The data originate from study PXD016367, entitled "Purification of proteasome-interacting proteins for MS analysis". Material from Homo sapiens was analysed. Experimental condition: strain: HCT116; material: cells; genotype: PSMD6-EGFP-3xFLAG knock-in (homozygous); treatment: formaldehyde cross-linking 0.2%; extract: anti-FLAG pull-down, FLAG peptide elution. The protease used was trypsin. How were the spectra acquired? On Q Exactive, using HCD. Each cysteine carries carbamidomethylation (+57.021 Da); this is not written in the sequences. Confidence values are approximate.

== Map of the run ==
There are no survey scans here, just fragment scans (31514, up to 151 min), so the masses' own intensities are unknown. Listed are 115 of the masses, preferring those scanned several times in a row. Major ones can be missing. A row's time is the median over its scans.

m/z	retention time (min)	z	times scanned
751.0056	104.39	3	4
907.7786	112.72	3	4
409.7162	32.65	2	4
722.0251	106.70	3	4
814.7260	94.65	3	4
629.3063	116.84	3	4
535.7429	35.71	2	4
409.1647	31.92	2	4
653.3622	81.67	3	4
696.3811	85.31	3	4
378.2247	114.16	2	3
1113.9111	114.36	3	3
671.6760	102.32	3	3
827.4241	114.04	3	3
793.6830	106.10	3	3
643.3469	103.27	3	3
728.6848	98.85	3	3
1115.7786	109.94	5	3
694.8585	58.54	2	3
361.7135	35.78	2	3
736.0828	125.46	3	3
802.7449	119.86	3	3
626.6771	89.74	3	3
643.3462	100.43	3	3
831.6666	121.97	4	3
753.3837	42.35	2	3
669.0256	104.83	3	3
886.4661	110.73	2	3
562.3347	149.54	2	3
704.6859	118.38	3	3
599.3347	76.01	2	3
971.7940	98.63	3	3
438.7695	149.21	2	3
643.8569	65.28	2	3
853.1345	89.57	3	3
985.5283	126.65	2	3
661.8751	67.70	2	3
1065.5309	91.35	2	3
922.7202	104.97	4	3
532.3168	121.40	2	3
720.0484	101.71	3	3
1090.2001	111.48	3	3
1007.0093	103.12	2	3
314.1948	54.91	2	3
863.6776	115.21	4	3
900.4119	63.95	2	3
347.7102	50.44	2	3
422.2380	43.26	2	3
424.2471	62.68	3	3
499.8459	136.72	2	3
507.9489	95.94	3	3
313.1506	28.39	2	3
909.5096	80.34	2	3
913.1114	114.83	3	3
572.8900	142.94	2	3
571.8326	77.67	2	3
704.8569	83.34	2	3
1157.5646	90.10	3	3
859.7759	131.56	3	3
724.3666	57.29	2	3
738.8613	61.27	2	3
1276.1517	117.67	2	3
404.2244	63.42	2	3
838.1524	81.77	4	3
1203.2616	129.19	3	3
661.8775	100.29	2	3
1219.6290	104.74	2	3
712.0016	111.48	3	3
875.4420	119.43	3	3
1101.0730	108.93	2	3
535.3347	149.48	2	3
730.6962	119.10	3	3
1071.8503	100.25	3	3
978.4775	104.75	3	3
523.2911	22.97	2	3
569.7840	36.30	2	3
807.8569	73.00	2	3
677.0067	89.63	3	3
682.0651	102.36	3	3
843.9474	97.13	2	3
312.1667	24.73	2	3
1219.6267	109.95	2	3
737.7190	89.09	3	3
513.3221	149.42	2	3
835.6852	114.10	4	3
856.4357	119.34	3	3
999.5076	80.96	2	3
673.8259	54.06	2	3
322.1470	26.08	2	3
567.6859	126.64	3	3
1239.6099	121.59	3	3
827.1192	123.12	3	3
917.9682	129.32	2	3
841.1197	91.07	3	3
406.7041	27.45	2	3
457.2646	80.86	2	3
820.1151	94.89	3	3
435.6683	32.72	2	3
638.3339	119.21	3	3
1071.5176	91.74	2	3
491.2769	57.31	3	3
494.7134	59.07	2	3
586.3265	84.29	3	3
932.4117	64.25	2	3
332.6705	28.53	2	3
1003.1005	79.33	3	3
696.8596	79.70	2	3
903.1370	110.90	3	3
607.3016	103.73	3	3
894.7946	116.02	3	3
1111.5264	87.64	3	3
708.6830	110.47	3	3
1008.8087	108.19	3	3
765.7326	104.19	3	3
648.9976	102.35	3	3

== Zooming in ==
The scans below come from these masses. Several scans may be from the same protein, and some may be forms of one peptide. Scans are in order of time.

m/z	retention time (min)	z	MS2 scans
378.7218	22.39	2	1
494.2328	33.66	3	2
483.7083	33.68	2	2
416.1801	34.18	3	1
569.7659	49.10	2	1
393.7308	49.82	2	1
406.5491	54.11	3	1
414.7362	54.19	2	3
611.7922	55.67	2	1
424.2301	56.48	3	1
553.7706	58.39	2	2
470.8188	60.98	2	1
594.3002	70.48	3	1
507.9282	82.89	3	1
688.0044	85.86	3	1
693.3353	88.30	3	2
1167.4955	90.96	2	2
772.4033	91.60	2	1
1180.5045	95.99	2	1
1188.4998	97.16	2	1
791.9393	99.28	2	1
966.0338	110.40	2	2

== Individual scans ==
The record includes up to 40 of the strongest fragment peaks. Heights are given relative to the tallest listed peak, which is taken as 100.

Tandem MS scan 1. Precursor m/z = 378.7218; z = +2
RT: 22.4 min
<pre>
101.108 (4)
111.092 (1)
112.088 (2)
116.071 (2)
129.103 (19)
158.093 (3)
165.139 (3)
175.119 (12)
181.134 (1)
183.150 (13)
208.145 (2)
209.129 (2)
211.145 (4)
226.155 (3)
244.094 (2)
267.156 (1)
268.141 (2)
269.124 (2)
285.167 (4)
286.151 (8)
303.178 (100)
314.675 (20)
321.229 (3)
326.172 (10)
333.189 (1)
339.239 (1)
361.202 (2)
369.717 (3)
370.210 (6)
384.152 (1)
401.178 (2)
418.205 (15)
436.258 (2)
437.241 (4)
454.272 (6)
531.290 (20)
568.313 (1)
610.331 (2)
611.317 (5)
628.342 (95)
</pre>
Top hit: not identified

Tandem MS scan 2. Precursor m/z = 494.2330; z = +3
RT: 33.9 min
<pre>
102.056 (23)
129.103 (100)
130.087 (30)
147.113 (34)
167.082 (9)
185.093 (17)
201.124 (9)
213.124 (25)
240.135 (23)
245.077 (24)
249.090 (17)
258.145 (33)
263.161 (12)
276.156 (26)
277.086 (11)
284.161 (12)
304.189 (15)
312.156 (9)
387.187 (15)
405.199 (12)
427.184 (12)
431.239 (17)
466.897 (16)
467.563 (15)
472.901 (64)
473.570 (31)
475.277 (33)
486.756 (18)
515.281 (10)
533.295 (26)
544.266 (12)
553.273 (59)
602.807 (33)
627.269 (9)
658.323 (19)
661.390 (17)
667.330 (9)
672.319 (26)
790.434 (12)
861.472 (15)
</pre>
Top hit: M[Oxidation]EVDEAEKKEEK - almost certain
Fragment annotation:
<pre>
102.056 (23) "E immonium"
129.103 (100) "y1-H2O"
130.087 (30) "y1-NH3"
147.113 (34) "y1"
167.082 (9) "none"
185.093 (17) "none"
201.124 (9) "none"
213.124 (25) "none"
240.135 (23) "none"
245.077 (24) "int(DE)"
249.090 (17) "a2"
258.145 (33) "y2-H2O"
263.161 (12) "none"
276.156 (26) "y2"
277.086 (11) "b2"
284.161 (12) "none"
304.189 (15) "none"
312.156 (9) "b3-CH4SO"
387.187 (15) "y3-H2O"
405.199 (12) "y3"
427.184 (12) "b4-CH4SO"
431.239 (17) "y7(2+)"
466.897 (16) "none"
467.563 (15) "none"
472.901 (64) "p-CH4SO(3+)"
473.570 (31) "none"
475.277 (33) "none"
486.756 (18) "y8-H2O(2+)"
515.281 (10) "y4-H2O"
533.295 (26) "y4"
544.266 (12) "y9-H2O(2+)"
553.273 (59) "y9(2+)"
602.807 (33) "y10(2+)"
627.269 (9) "b6-CH4SO"
658.323 (19) "y11-H2O(2+)"
661.390 (17) "y5"
667.330 (9) "y11(2+)"
672.319 (26) "none"
790.434 (12) "y6"
861.472 (15) "y7"
</pre>

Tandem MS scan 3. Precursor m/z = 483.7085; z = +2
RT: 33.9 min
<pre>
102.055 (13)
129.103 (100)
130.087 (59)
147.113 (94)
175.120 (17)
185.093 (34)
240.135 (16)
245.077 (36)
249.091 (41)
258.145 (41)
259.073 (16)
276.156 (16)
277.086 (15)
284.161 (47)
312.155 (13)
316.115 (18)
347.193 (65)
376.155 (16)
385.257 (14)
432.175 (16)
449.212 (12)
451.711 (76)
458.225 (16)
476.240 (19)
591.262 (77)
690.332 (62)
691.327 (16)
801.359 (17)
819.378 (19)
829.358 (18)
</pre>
Against scan 2, this peptide measures about 514.27 Da lighter. Shared peaks include scan 2's b2, y1 and y2. Shifted by that mass: scan 2's y7 to 347.193 (y3 here).
Top hit: M[Oxidation]EVDEAEK - almost certain
Fragment annotation:
<pre>
102.055 (13) "E immonium"
129.103 (100) "y1-H2O"
130.087 (59) "y1-NH3"
147.113 (94) "y1"
175.120 (17) "none"
185.093 (34) "none"
240.135 (16) "none"
245.077 (36) "int(DE)"
249.091 (41) "a2"
258.145 (41) "y2-H2O"
259.073 (16) "b2-H2O"
276.156 (16) "y2"
277.086 (15) "b2"
284.161 (47) "none"
312.155 (13) "b3-CH4SO"
316.115 (18) "int(DEA)"
347.193 (65) "y3"
376.155 (16) "b3"
385.257 (14) "none"
432.175 (16) "none"
449.212 (12) "none"
451.711 (76) "p-CH4SO(2+)"
458.225 (16) "y4-H2O"
476.240 (19) "y4"
591.262 (77) "y5"
690.332 (62) "y6"
691.327 (16) "none"
801.359 (17) "y7-H2O"
819.378 (19) "y7"
829.358 (18) "none"
</pre>

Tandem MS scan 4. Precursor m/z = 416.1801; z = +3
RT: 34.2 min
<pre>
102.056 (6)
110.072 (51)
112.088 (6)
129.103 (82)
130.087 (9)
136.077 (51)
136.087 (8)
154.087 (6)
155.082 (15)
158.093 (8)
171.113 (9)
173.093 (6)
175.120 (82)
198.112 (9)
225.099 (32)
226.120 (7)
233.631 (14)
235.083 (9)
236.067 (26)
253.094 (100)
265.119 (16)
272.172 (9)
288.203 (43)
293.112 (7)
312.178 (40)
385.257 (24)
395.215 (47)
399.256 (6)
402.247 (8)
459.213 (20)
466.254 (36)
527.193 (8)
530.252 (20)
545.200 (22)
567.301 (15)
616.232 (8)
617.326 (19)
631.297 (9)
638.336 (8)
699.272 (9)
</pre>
Top hit: DHYEATAM[Oxidation]HR - almost certain
Fragment annotation:
<pre>
102.056 (6) "E immonium"
110.072 (51) "H immonium"
112.088 (6) "R-NH3 immonium"
129.103 (82) "none"
130.087 (9) "none"
136.077 (51) "Y immonium"
136.087 (8) "none"
154.087 (6) "none"
155.082 (15) "int(AT-H2O)"
158.093 (8) "y1-NH3"
171.113 (9) "none"
173.093 (6) "int(AT)"
175.120 (82) "y1"
198.112 (9) "none"
225.099 (32) "a2"
226.120 (7) "none"
233.631 (14) "none"
235.083 (9) "b2-H2O"
236.067 (26) "none"
253.094 (100) "b2"
265.119 (16) "int(YE-CO)"
272.172 (9) "none"
288.203 (43) "none"
293.112 (7) "int(YE)"
312.178 (40) "y2"
385.257 (24) "none"
395.215 (47) "y3-CH4SO"
399.256 (6) "none"
402.247 (8) "none"
459.213 (20) "y3"
466.254 (36) "y4-CH4SO"
527.193 (8) "b4-H2O"
530.252 (20) "y4"
545.200 (22) "b4"
567.301 (15) "y5-CH4SO"
616.232 (8) "b5"
617.326 (19) "none"
631.297 (9) "y5"
638.336 (8) "y6-CH4SO"
699.272 (9) "b6-H2O"
</pre>

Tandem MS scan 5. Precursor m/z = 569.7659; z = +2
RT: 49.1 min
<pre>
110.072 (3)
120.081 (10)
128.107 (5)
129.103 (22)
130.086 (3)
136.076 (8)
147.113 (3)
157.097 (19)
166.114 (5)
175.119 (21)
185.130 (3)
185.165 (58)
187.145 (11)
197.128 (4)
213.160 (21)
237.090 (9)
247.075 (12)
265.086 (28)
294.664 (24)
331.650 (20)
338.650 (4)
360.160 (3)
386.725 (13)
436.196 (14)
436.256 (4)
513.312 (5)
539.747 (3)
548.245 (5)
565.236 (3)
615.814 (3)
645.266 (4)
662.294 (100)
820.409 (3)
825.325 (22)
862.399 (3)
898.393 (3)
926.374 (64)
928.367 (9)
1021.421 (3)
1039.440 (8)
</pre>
Top hit: VLTM[Dioxidation]PETCR - highly likely
Fragment annotation:
<pre>
110.072 (3) "none"
120.081 (10) "none"
128.107 (5) "none"
129.103 (22) "none"
130.086 (3) "none"
136.076 (8) "none"
147.113 (3) "none"
157.097 (19) "none"
166.114 (5) "none"
175.119 (21) "y1"
185.130 (3) "none"
185.165 (58) "a2"
187.145 (11) "none"
197.128 (4) "none"
213.160 (21) "b2"
237.090 (9) "int(TM[Dioxidation]-CO)"
247.075 (12) "int(TM[Dioxidation]-H2O)"
265.086 (28) "int(TM[Dioxidation])"
294.664 (24) "none"
331.650 (20) "y5(2+)"
338.650 (4) "none"
360.160 (3) "none"
386.725 (13) "none"
436.196 (14) "y3"
436.256 (4) "none"
513.312 (5) "none"
539.747 (3) "none"
548.245 (5) "none"
565.236 (3) "y4"
615.814 (3) "none"
645.266 (4) "y5-NH3"
662.294 (100) "y5"
820.409 (3) "none"
825.325 (22) "y6"
862.399 (3) "none"
898.393 (3) "none"
926.374 (64) "y7"
928.367 (9) "none"
1021.421 (3) "none"
1039.440 (8) "none"
</pre>

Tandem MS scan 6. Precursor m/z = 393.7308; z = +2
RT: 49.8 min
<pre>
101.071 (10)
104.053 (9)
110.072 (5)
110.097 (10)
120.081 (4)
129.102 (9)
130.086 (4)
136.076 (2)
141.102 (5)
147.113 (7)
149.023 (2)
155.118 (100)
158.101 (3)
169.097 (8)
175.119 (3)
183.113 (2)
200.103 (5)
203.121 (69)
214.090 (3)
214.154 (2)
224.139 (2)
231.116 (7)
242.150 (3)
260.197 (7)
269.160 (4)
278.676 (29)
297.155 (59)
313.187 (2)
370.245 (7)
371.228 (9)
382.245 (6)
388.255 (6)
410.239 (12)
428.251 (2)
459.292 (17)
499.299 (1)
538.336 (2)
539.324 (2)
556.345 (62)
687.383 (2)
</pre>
Top hit: VMPAQLK - almost certain
Fragment annotation:
<pre>
101.071 (10) "Q immonium"
104.053 (9) "M immonium"
110.072 (5) "none"
110.097 (10) "none"
120.081 (4) "none"
129.102 (9) "y1-H2O"
130.086 (4) "y1-NH3"
136.076 (2) "none"
141.102 (5) "int(PA-CO)"
147.113 (7) "y1"
149.023 (2) "none"
155.118 (100) "none"
158.101 (3) "none"
169.097 (8) "int(PA)"
175.119 (3) "none"
183.113 (2) "none"
200.103 (5) "int(AQ)"
203.121 (69) "a2"
214.090 (3) "none"
214.154 (2) "int(QL-CO)"
224.139 (2) "none"
231.116 (7) "b2"
242.150 (3) "int(QL)"
260.197 (7) "y2"
269.160 (4) "none"
278.676 (29) "y5(2+)"
297.155 (59) "int(PAQ)"
313.187 (2) "int(AQL)"
370.245 (7) "y3-H2O"
371.228 (9) "y3-NH3"
382.245 (6) "none"
388.255 (6) "y3"
410.239 (12) "int(PAQL)"
428.251 (2) "none"
459.292 (17) "y4"
499.299 (1) "none"
538.336 (2) "none"
539.324 (2) "y5-NH3"
556.345 (62) "y5"
687.383 (2) "y6"
</pre>

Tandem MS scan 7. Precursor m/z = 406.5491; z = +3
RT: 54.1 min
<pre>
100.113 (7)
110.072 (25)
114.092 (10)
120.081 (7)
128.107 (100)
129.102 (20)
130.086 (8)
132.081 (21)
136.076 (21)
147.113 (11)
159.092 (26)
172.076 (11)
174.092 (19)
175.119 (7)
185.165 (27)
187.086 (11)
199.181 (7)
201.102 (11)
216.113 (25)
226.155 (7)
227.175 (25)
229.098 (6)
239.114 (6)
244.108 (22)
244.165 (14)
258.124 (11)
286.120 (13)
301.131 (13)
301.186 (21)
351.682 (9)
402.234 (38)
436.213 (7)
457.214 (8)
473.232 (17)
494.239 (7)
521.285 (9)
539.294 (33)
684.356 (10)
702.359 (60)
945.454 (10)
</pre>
Top hit: no confident match

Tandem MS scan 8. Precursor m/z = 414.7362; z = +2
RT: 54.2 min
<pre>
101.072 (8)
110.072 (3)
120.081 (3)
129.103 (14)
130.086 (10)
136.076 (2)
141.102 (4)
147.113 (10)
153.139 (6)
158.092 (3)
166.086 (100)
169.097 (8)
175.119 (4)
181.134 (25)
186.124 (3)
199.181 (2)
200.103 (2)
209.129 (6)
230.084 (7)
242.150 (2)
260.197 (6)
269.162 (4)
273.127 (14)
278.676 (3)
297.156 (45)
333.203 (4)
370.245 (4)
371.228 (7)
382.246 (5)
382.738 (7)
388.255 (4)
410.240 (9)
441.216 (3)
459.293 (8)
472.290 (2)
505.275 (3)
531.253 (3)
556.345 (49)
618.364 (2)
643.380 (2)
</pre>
Relative to scan 6, the neutral mass is about 42.01 Da heavier. Recurring here: scan 6's y1, y2, y3, y4, y5 and y5(2+). Moved by the same mass: that scan's b2 to 273.127.
Top hit: [Delta:H(2)C(2)]-VM[Oxidation]PAQLK - highly likely
Fragment annotation:
<pre>
101.072 (8) "Q immonium"
110.072 (3) "none"
120.081 (3) "none"
129.103 (14) "y1-H2O"
130.086 (10) "y1-NH3"
136.076 (2) "none"
141.102 (4) "none"
147.113 (10) "y1"
153.139 (6) "none"
158.092 (3) "none"
166.086 (100) "none"
169.097 (8) "none"
175.119 (4) "none"
181.134 (25) "none"
186.124 (3) "none"
199.181 (2) "none"
200.103 (2) "none"
209.129 (6) "b2-CH4SO"
230.084 (7) "none"
242.150 (2) "none"
260.197 (6) "y2"
269.162 (4) "none"
273.127 (14) "b2"
278.676 (3) "y5(2+)"
297.156 (45) "int(PAQ)"
333.203 (4) "none"
370.245 (4) "y3-H2O"
371.228 (7) "y3-NH3"
382.246 (5) "none"
382.738 (7) "p-CH4SO(2+)"
388.255 (4) "y3"
410.240 (9) "int(PAQL)"
441.216 (3) "b4"
459.293 (8) "y4"
472.290 (2) "none"
505.275 (3) "b5-CH4SO"
531.253 (3) "none"
556.345 (49) "y5"
618.364 (2) "b6-CH4SO"
643.380 (2) "none"
</pre>

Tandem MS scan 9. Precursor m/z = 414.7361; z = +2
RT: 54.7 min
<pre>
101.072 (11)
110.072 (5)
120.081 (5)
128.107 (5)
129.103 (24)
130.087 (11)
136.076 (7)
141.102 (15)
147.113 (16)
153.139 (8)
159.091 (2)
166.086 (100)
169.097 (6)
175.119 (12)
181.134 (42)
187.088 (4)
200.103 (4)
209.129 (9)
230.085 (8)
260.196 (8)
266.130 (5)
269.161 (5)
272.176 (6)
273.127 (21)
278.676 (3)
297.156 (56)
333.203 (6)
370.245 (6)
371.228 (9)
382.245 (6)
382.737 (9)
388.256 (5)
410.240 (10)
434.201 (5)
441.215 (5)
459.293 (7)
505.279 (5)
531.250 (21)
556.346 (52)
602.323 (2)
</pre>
The same precursor as scan 8. Recurring here: scan 8's b2, b4, y1, y2, y3, y4, y5 and y5(2+).
Top hit: [Delta:H(2)C(2)]-VM[Oxidation]PAQLK - highly likely
Fragment annotation:
<pre>
101.072 (11) "Q immonium"
110.072 (5) "none"
120.081 (5) "none"
128.107 (5) "none"
129.103 (24) "y1-H2O"
130.087 (11) "y1-NH3"
136.076 (7) "none"
141.102 (15) "none"
147.113 (16) "y1"
153.139 (8) "none"
159.091 (2) "none"
166.086 (100) "none"
169.097 (6) "none"
175.119 (12) "none"
181.134 (42) "none"
187.088 (4) "none"
200.103 (4) "none"
209.129 (9) "b2-CH4SO"
230.085 (8) "none"
260.196 (8) "y2"
266.130 (5) "none"
269.161 (5) "none"
272.176 (6) "none"
273.127 (21) "b2"
278.676 (3) "y5(2+)"
297.156 (56) "int(PAQ)"
333.203 (6) "none"
370.245 (6) "y3-H2O"
371.228 (9) "y3-NH3"
382.245 (6) "none"
382.737 (9) "p-CH4SO(2+)"
388.256 (5) "y3"
410.240 (10) "int(PAQL)"
434.201 (5) "none"
441.215 (5) "b4"
459.293 (7) "y4"
505.279 (5) "b5-CH4SO"
531.250 (21) "none"
556.346 (52) "y5"
602.323 (2) "none"
</pre>

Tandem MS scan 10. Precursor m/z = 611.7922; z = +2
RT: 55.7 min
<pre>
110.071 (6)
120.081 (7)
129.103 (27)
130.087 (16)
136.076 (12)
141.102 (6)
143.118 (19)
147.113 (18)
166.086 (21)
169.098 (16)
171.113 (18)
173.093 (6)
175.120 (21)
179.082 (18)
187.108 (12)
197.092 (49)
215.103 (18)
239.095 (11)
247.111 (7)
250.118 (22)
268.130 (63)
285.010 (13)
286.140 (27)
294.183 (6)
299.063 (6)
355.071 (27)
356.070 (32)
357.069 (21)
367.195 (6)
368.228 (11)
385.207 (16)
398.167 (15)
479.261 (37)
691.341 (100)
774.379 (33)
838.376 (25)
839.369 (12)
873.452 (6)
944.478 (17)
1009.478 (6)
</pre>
Top hit: [Acetyl]-ATAVM[Oxidation]PDGQFK - highly likely
Fragment annotation:
<pre>
110.071 (6) "none"
120.081 (7) "F immonium"
129.103 (27) "y1-H2O"
130.087 (16) "y1-NH3"
136.076 (12) "none"
141.102 (6) "none"
143.118 (19) "int(AV-CO)"
147.113 (18) "y1"
166.086 (21) "none"
169.098 (16) "none"
171.113 (18) "int(AV)"
173.093 (6) "int(TA)"
175.120 (21) "none"
179.082 (18) "none"
187.108 (12) "a2"
197.092 (49) "b2-H2O"
215.103 (18) "b2"
239.095 (11) "none"
247.111 (7) "int(VM[Oxidation])"
250.118 (22) "none"
268.130 (63) "b3-H2O"
285.010 (13) "none"
286.140 (27) "b3"
294.183 (6) "y2"
299.063 (6) "none"
355.071 (27) "none"
356.070 (32) "none"
357.069 (21) "none"
367.195 (6) "b4-H2O"
368.228 (11) "none"
385.207 (16) "b4"
398.167 (15) "int(PDGQ)"
479.261 (37) "y4"
691.341 (100) "y6"
774.379 (33) "y7-CH4SO"
838.376 (25) "y7"
839.369 (12) "none"
873.452 (6) "y8-CH4SO"
944.478 (17) "y9-CH4SO"
1009.478 (6) "none"
</pre>

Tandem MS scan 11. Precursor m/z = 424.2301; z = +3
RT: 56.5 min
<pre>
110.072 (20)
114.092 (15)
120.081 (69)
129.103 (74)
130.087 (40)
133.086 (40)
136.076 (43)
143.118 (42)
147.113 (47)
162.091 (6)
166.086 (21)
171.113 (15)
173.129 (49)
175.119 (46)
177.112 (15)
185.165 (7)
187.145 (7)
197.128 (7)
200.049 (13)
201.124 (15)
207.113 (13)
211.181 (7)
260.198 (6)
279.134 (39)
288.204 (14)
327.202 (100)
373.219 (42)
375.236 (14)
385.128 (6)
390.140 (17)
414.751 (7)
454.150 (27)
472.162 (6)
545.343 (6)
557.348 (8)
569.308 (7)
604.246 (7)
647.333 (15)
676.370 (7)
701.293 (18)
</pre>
Top hit: none found

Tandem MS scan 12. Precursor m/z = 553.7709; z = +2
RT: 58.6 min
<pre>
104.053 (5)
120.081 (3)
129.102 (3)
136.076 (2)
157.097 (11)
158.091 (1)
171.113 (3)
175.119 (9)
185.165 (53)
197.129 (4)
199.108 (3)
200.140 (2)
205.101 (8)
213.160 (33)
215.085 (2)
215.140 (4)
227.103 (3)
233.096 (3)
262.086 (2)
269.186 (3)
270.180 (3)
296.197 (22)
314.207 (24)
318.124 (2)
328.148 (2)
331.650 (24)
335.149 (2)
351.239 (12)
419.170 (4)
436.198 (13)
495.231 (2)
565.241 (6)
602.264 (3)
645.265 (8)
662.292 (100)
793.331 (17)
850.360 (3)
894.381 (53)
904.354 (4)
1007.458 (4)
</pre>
Relative to scan 5, the neutral mass is about 31.99 Da lighter. Shared peaks include that scan's b2, y1, y3, y4, y5 and y5(2+). Shifted by that mass: that scan's y6 to 793.331, y7 to 894.381.
Top hit: VLTMPETCR - almost certain
Fragment annotation:
<pre>
104.053 (5) "M immonium"
120.081 (3) "none"
129.102 (3) "none"
136.076 (2) "none"
157.097 (11) "none"
158.091 (1) "y1-NH3"
171.113 (3) "none"
175.119 (9) "y1"
185.165 (53) "a2"
197.129 (4) "int(LT-H2O)"
199.108 (3) "int(PE-CO)"
200.140 (2) "none"
205.101 (8) "int(TM-CO)"
213.160 (33) "b2"
215.085 (2) "int(TM-H2O)"
215.140 (4) "int(LT)"
227.103 (3) "int(PE)"
233.096 (3) "int(TM)"
262.086 (2) "int(TC)"
269.186 (3) "none"
270.180 (3) "none"
296.197 (22) "b3-H2O"
314.207 (24) "b3"
318.124 (2) "y2-NH3"
328.148 (2) "int(PET)"
331.650 (24) "y5(2+)"
335.149 (2) "y2"
351.239 (12) "none"
419.170 (4) "y3-NH3"
436.198 (13) "y3"
495.231 (2) "y8-H2O(2+)"
565.241 (6) "y4"
602.264 (3) "none"
645.265 (8) "y5-NH3"
662.292 (100) "y5"
793.331 (17) "y6"
850.360 (3) "none"
894.381 (53) "y7"
904.354 (4) "none"
1007.458 (4) "y8"
</pre>

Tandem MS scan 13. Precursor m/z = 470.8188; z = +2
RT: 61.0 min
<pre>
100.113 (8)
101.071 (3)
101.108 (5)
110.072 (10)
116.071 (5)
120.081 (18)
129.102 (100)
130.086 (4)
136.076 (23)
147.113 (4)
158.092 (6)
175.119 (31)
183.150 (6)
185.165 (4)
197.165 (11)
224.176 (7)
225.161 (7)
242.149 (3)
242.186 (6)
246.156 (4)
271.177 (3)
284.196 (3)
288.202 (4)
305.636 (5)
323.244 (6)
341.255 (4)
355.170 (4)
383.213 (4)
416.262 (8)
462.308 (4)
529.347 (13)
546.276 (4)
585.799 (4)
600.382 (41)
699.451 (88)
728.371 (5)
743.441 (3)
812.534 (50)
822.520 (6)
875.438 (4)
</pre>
Top hit: KLVALQLR - almost certain
Fragment annotation:
<pre>
100.113 (8) "none"
101.071 (3) "Q immonium"
101.108 (5) "a1"
110.072 (10) "none"
116.071 (5) "none"
120.081 (18) "none"
129.102 (100) "none"
130.086 (4) "none"
136.076 (23) "none"
147.113 (4) "none"
158.092 (6) "y1-NH3"
175.119 (31) "y1"
183.150 (6) "none"
185.165 (4) "none"
197.165 (11) "none"
224.176 (7) "b2-H2O"
225.161 (7) "b2-NH3"
242.149 (3) "int(LQ)"
242.186 (6) "b2"
246.156 (4) "none"
271.177 (3) "y2-NH3"
284.196 (3) "int(LVA)"
288.202 (4) "y2"
305.636 (5) "none"
323.244 (6) "b3-H2O"
341.255 (4) "b3"
355.170 (4) "none"
383.213 (4) "none"
416.262 (8) "y3"
462.308 (4) "p-NH3(2+)"
529.347 (13) "y4"
546.276 (4) "none"
585.799 (4) "none"
600.382 (41) "y5"
699.451 (88) "y6"
728.371 (5) "none"
743.441 (3) "none"
812.534 (50) "y7"
822.520 (6) "none"
875.438 (4) "none"
</pre>

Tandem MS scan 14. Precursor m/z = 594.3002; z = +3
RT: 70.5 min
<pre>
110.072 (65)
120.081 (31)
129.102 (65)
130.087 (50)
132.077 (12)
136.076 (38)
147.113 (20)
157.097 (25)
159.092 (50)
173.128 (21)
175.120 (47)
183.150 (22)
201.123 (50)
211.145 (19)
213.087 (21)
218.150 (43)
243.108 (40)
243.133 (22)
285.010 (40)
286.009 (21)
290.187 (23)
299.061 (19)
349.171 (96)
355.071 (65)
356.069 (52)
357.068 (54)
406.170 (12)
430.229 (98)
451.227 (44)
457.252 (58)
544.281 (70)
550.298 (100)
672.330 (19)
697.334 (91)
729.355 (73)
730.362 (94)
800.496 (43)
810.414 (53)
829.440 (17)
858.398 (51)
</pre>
Top hit: HEIAVM[Oxidation]LLEGGANPDAK - almost certain
Fragment annotation:
<pre>
110.072 (65) "H immonium"
120.081 (31) "none"
129.102 (65) "y1-H2O"
130.087 (50) "y1-NH3"
132.077 (12) "none"
136.076 (38) "none"
147.113 (20) "y1"
157.097 (25) "none"
159.092 (50) "none"
173.128 (21) "none"
175.120 (47) "none"
183.150 (22) "none"
201.123 (50) "y2-NH3"
211.145 (19) "none"
213.087 (21) "int(PD)"
218.150 (43) "y2"
243.108 (40) "none"
243.133 (22) "int(EI)"
285.010 (40) "none"
286.009 (21) "none"
290.187 (23) "none"
299.061 (19) "none"
349.171 (96) "b6(2+)"
355.071 (65) "none"
356.069 (52) "none"
357.068 (54) "none"
406.170 (12) "none"
430.229 (98) "y4"
451.227 (44) "b4"
457.252 (58) "none"
544.281 (70) "none"
550.298 (100) "b5"
672.330 (19) "y7"
697.334 (91) "b6"
729.355 (73) "y8"
730.362 (94) "none"
800.496 (43) "none"
810.414 (53) "b7"
829.440 (17) "none"
858.398 (51) "y9"
</pre>
Likely co-fragmented peptide: NQYDNDVTVWSPQGR [z=3] - y1 175.120, b2 243.108, b3 406.170, y4 457.252, y5 544.281, y6 730.362

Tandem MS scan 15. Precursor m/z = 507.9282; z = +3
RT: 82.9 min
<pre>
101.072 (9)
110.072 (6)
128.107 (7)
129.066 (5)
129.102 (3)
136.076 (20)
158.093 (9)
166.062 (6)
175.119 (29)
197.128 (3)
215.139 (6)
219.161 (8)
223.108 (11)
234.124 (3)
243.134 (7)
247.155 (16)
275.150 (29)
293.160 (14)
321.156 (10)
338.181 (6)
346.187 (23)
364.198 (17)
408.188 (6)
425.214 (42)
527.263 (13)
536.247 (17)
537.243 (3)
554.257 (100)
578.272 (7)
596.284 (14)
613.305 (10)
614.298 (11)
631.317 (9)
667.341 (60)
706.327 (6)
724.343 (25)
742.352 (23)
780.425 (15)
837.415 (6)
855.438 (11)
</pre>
Top hit: HIFSLEQLEYSR - highly likely
Fragment annotation:
<pre>
101.072 (9) "Q immonium"
110.072 (6) "H immonium"
128.107 (7) "none"
129.066 (5) "none"
129.102 (3) "none"
136.076 (20) "Y immonium"
158.093 (9) "y1-NH3"
166.062 (6) "none"
175.119 (29) "y1"
197.128 (3) "none"
215.139 (6) "int(LE-CO)"
219.161 (8) "none"
223.108 (11) "none"
234.124 (3) "b4-H2O(2+)"
243.134 (7) "int(LE)"
247.155 (16) "none"
275.150 (29) "none"
293.160 (14) "none"
321.156 (10) "none"
338.181 (6) "none"
346.187 (23) "none"
364.198 (17) "none"
408.188 (6) "y3-NH3"
425.214 (42) "y3"
527.263 (13) "none"
536.247 (17) "y4-H2O"
537.243 (3) "none"
554.257 (100) "y4"
578.272 (7) "none"
596.284 (14) "none"
613.305 (10) "none"
614.298 (11) "none"
631.317 (9) "none"
667.341 (60) "y5"
706.327 (6) "none"
724.343 (25) "none"
742.352 (23) "none"
780.425 (15) "none"
837.415 (6) "none"
855.438 (11) "b7"
</pre>

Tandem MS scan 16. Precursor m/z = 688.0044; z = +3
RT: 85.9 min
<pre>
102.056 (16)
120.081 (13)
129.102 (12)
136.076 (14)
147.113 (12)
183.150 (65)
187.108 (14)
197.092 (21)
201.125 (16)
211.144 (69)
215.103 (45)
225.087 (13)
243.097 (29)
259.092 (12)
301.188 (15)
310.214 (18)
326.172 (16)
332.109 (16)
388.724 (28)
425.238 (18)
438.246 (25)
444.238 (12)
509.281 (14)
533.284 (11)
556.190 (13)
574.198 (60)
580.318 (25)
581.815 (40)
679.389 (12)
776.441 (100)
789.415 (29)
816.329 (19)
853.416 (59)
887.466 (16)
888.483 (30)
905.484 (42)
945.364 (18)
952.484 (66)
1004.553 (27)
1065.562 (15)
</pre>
Top hit: [Delta:H(2)C(2)]-DTSEDIEELVEPVAAHGPK - highly likely
Fragment annotation:
<pre>
102.056 (16) "E immonium"
120.081 (13) "none"
129.102 (12) "y1-H2O"
136.076 (14) "none"
147.113 (12) "y1"
183.150 (65) "none"
187.108 (14) "none"
197.092 (21) "none"
201.125 (16) "none"
211.144 (69) "none"
215.103 (45) "a2"
225.087 (13) "b2-H2O"
243.097 (29) "b2"
259.092 (12) "int(EE)"
301.188 (15) "y3"
310.214 (18) "none"
326.172 (16) "int(VEP)"
332.109 (16) "int(SED)"
388.724 (28) "y8(2+)"
425.238 (18) "int(VEPV)"
438.246 (25) "y4"
444.238 (12) "y9-H2O(2+)"
509.281 (14) "y5"
533.284 (11) "int(PVAAHG)"
556.190 (13) "b5-H2O"
574.198 (60) "b5"
580.318 (25) "y6"
581.815 (40) "none"
679.389 (12) "y7"
776.441 (100) "y8"
789.415 (29) "none"
816.329 (19) "b7"
853.416 (59) "none"
887.466 (16) "y9-H2O"
888.483 (30) "none"
905.484 (42) "y9"
945.364 (18) "b8"
952.484 (66) "none"
1004.553 (27) "y10"
1065.562 (15) "none"
</pre>

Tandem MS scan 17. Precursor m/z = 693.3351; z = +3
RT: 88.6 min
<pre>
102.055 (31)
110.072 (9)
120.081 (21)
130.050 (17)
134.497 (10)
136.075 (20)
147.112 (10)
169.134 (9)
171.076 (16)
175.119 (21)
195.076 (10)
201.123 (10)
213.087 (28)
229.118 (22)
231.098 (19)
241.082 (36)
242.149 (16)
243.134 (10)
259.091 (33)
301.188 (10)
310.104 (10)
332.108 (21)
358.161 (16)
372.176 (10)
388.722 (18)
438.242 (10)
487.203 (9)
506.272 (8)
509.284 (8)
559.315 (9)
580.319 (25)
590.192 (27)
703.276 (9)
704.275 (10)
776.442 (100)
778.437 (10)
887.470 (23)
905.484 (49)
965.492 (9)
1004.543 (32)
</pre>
Relative to scan 16, this peptide measures about 15.99 Da heavier. Recurring here: that scan's y3, y4, y5, y6, y8, y8(2+), y9 and y10. Shifted by that mass: scan 16's b2 to 259.091, b5 to 590.192.
Top hit: [Acetyl]-DTSEDIEELVEPVAAHGPK - highly likely
Fragment annotation:
<pre>
102.055 (31) "E immonium"
110.072 (9) "H immonium"
120.081 (21) "none"
130.050 (17) "a1"
134.497 (10) "none"
136.075 (20) "none"
147.112 (10) "y1"
169.134 (9) "none"
171.076 (16) "none"
175.119 (21) "none"
195.076 (10) "none"
201.123 (10) "int(DI-CO)"
213.087 (28) "none"
229.118 (22) "int(DI)"
231.098 (19) "a2"
241.082 (36) "b2-H2O"
242.149 (16) "int(VAA)"
243.134 (10) "int(IE)"
259.091 (33) "b2"
301.188 (10) "y3"
310.104 (10) "none"
332.108 (21) "int(SED)"
358.161 (16) "int(EDI)"
372.176 (10) "int(IEE)"
388.722 (18) "y8(2+)"
438.242 (10) "y4"
487.203 (9) "int(EDIE)"
506.272 (8) "none"
509.284 (8) "y5"
559.315 (9) "y11(2+)"
580.319 (25) "y6"
590.192 (27) "b5"
703.276 (9) "b6"
704.275 (10) "none"
776.442 (100) "y8"
778.437 (10) "none"
887.470 (23) "y9-H2O"
905.484 (49) "y9"
965.492 (9) "none"
1004.543 (32) "y10"
</pre>

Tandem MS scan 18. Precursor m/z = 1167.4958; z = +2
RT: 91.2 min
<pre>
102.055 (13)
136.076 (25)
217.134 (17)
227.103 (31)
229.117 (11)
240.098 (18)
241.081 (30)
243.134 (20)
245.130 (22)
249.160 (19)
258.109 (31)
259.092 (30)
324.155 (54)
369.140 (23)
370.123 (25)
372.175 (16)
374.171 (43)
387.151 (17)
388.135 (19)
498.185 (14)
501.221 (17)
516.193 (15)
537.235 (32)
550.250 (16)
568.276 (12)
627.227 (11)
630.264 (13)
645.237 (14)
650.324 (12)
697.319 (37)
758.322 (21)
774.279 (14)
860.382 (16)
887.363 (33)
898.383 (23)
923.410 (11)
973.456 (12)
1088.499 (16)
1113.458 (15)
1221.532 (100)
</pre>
Top hit: IEEEEQEPEPPEPFEYIDD - highly likely
Fragment annotation:
<pre>
102.055 (13) "E immonium"
136.076 (25) "Y immonium"
217.134 (17) "none"
227.103 (31) "none"
229.117 (11) "none"
240.098 (18) "none"
241.081 (30) "none"
243.134 (20) "b2"
245.130 (22) "none"
249.160 (19) "none"
258.109 (31) "none"
259.092 (30) "none"
324.155 (54) "int(PEP)"
369.140 (23) "int(EEQ-H2O)"
370.123 (25) "int(EEE-H2O)"
372.175 (16) "b3"
374.171 (43) "int(EPF)"
387.151 (17) "int(EEQ)"
388.135 (19) "int(EEE)"
498.185 (14) "none"
501.221 (17) "b4"
516.193 (15) "int(EEEQ)"
537.235 (32) "int(PFEY)"
550.250 (16) "int(PEPPE)"
568.276 (12) "int(PPEPF)"
627.227 (11) "none"
630.264 (13) "b5"
645.237 (14) "none"
650.324 (12) "none"
697.319 (37) "int(PPEPFE)"
758.322 (21) "b6"
774.279 (14) "none"
860.382 (16) "none"
887.363 (33) "b7"
898.383 (23) "y7"
923.410 (11) "none"
973.456 (12) "none"
1088.499 (16) "none"
1113.458 (15) "b9"
1221.532 (100) "y10"
</pre>

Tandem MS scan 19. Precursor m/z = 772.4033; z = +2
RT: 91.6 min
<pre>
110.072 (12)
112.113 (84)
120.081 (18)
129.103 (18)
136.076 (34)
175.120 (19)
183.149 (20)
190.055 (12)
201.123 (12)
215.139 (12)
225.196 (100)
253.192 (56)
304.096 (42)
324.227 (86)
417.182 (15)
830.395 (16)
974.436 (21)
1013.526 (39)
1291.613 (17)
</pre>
Top hit: unassigned

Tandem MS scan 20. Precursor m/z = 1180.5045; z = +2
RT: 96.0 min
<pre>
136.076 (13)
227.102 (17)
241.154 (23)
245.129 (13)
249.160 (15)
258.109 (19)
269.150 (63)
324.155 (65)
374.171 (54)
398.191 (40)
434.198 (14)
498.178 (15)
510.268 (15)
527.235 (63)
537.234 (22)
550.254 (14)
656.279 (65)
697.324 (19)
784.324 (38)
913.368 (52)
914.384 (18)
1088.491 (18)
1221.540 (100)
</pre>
Top hit: [Delta:H(2)C(2)]-IEEEEQEPEPPEPFEYIDD - about even
Fragment annotation:
<pre>
136.076 (13) "Y immonium"
227.102 (17) "int(EP)"
241.154 (23) "a2"
245.129 (13) "int(PF)"
249.160 (15) "none"
258.109 (19) "int(EQ)"
269.150 (63) "b2"
324.155 (65) "int(PEP)"
374.171 (54) "int(EPF)"
398.191 (40) "b3"
434.198 (14) "none"
498.178 (15) "none"
510.268 (15) "none"
527.235 (63) "b4"
537.234 (22) "int(PFEY)"
550.254 (14) "int(PEPPE)"
656.279 (65) "b5"
697.324 (19) "int(PPEPFE)"
784.324 (38) "b6"
913.368 (52) "b7"
914.384 (18) "none"
1088.491 (18) "none"
1221.540 (100) "y10"
</pre>

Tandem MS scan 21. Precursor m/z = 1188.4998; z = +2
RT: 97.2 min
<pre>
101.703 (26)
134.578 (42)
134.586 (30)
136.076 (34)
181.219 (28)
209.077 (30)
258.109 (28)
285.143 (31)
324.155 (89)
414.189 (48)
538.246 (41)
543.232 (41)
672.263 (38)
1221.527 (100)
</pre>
Top hit: [Acetyl]-IEEEEQEPEPPEPFEYIDD - about even
Fragment annotation:
<pre>
101.703 (26) "none"
134.578 (42) "none"
134.586 (30) "none"
136.076 (34) "Y immonium"
181.219 (28) "none"
209.077 (30) "none"
258.109 (28) "int(EQ)"
285.143 (31) "b2"
324.155 (89) "int(PEP)"
414.189 (48) "b3"
538.246 (41) "none"
543.232 (41) "b4"
672.263 (38) "b5"
1221.527 (100) "y10"
</pre>

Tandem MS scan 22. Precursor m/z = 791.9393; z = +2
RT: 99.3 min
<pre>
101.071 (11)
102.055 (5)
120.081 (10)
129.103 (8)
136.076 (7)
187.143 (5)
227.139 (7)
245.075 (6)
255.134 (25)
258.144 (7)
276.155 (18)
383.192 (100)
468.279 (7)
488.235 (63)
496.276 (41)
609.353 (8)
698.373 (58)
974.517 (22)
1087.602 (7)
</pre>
Top hit: [Delta:H(2)C(2)]-LDQLIYIPLPDEK - highly likely
Fragment annotation:
<pre>
101.071 (11) "Q immonium"
102.055 (5) "E immonium"
120.081 (10) "none"
129.103 (8) "y1-H2O"
136.076 (7) "Y immonium"
187.143 (5) "none"
227.139 (7) "a2"
245.075 (6) "int(DE)"
255.134 (25) "b2"
258.144 (7) "y2-H2O"
276.155 (18) "y2"
383.192 (100) "b3"
468.279 (7) "a4"
488.235 (63) "y4"
496.276 (41) "b4"
609.353 (8) "none"
698.373 (58) "y6"
974.517 (22) "y8"
1087.602 (7) "y9"
</pre>

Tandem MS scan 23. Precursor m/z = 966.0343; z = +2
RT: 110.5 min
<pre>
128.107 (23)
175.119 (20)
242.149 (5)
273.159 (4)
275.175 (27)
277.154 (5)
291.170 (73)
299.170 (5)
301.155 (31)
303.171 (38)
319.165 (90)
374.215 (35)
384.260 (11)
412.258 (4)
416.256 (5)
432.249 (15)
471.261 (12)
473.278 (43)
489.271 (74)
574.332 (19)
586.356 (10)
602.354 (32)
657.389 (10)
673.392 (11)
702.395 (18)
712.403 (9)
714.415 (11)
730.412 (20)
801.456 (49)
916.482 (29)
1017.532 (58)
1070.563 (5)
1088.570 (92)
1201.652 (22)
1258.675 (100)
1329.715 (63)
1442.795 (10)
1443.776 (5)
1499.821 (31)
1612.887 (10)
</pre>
Top hit: no confident match

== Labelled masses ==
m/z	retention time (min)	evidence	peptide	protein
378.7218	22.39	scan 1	unassigned	-
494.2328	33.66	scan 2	M[Oxidation]EVDEAEKKEEK	PSMD1
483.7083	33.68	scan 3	M[Oxidation]EVDEAEK	PSMD1
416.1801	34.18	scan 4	DHYEATAM[Oxidation]HR	PSMD10
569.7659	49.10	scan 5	VLTM[Dioxidation]PETCR	PSMD1
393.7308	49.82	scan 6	VMPAQLK	PSMD1
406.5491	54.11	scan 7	unassigned	-
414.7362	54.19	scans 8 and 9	[Delta:H(2)C(2)]-VM[Oxidation]PAQLK	PSMD1
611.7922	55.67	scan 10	[Acetyl]-ATAVM[Oxidation]PDGQFK	PRDX1
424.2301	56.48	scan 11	unassigned	-
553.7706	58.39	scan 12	VLTMPETCR	PSMD1
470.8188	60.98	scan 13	KLVALQLR	PSMG2
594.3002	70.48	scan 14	HEIAVM[Oxidation]LLEGGANPDAK	PSMD10
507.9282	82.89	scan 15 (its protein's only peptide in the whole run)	HIFSLEQLEYSR	MYO10 (rests on one peptide)
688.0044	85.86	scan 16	[Delta:H(2)C(2)]-DTSEDIEELVEPVAAHGPK	PSMD1
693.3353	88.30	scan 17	[Acetyl]-DTSEDIEELVEPVAAHGPK	PSMD1
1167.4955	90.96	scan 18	IEEEEQEPEPPEPFEYIDD	PSMD1
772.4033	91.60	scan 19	unassigned	-
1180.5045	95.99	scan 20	[Delta:H(2)C(2)]-IEEEEQEPEPPEPFEYIDD (only a guess)	PSMD1, if the peptide is right
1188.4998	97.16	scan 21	[Acetyl]-IEEEEQEPEPPEPFEYIDD (only a guess)	PSMD1, if the peptide is right
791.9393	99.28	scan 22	[Delta:H(2)C(2)]-LDQLIYIPLPDEK	VCP
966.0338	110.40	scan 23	unassigned	-

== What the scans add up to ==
- Scans 2, 3, 5, 6, 8, 9, 12, 16, 17 and 18: 6 peptides of 26S proteasome non-ATPase regulatory subunit 1 (PSMD1, Q99460). These scans cover residues 854-865, 884-899 and 916-953 of its 953 residues. Scans 20 and 21 may belong here too.
- Scans 4 and 14: 2 peptides of 26S proteasome non-ATPase regulatory subunit 10 (PSMD10, O75832). These scans cover residues 119-145 of its 226 residues.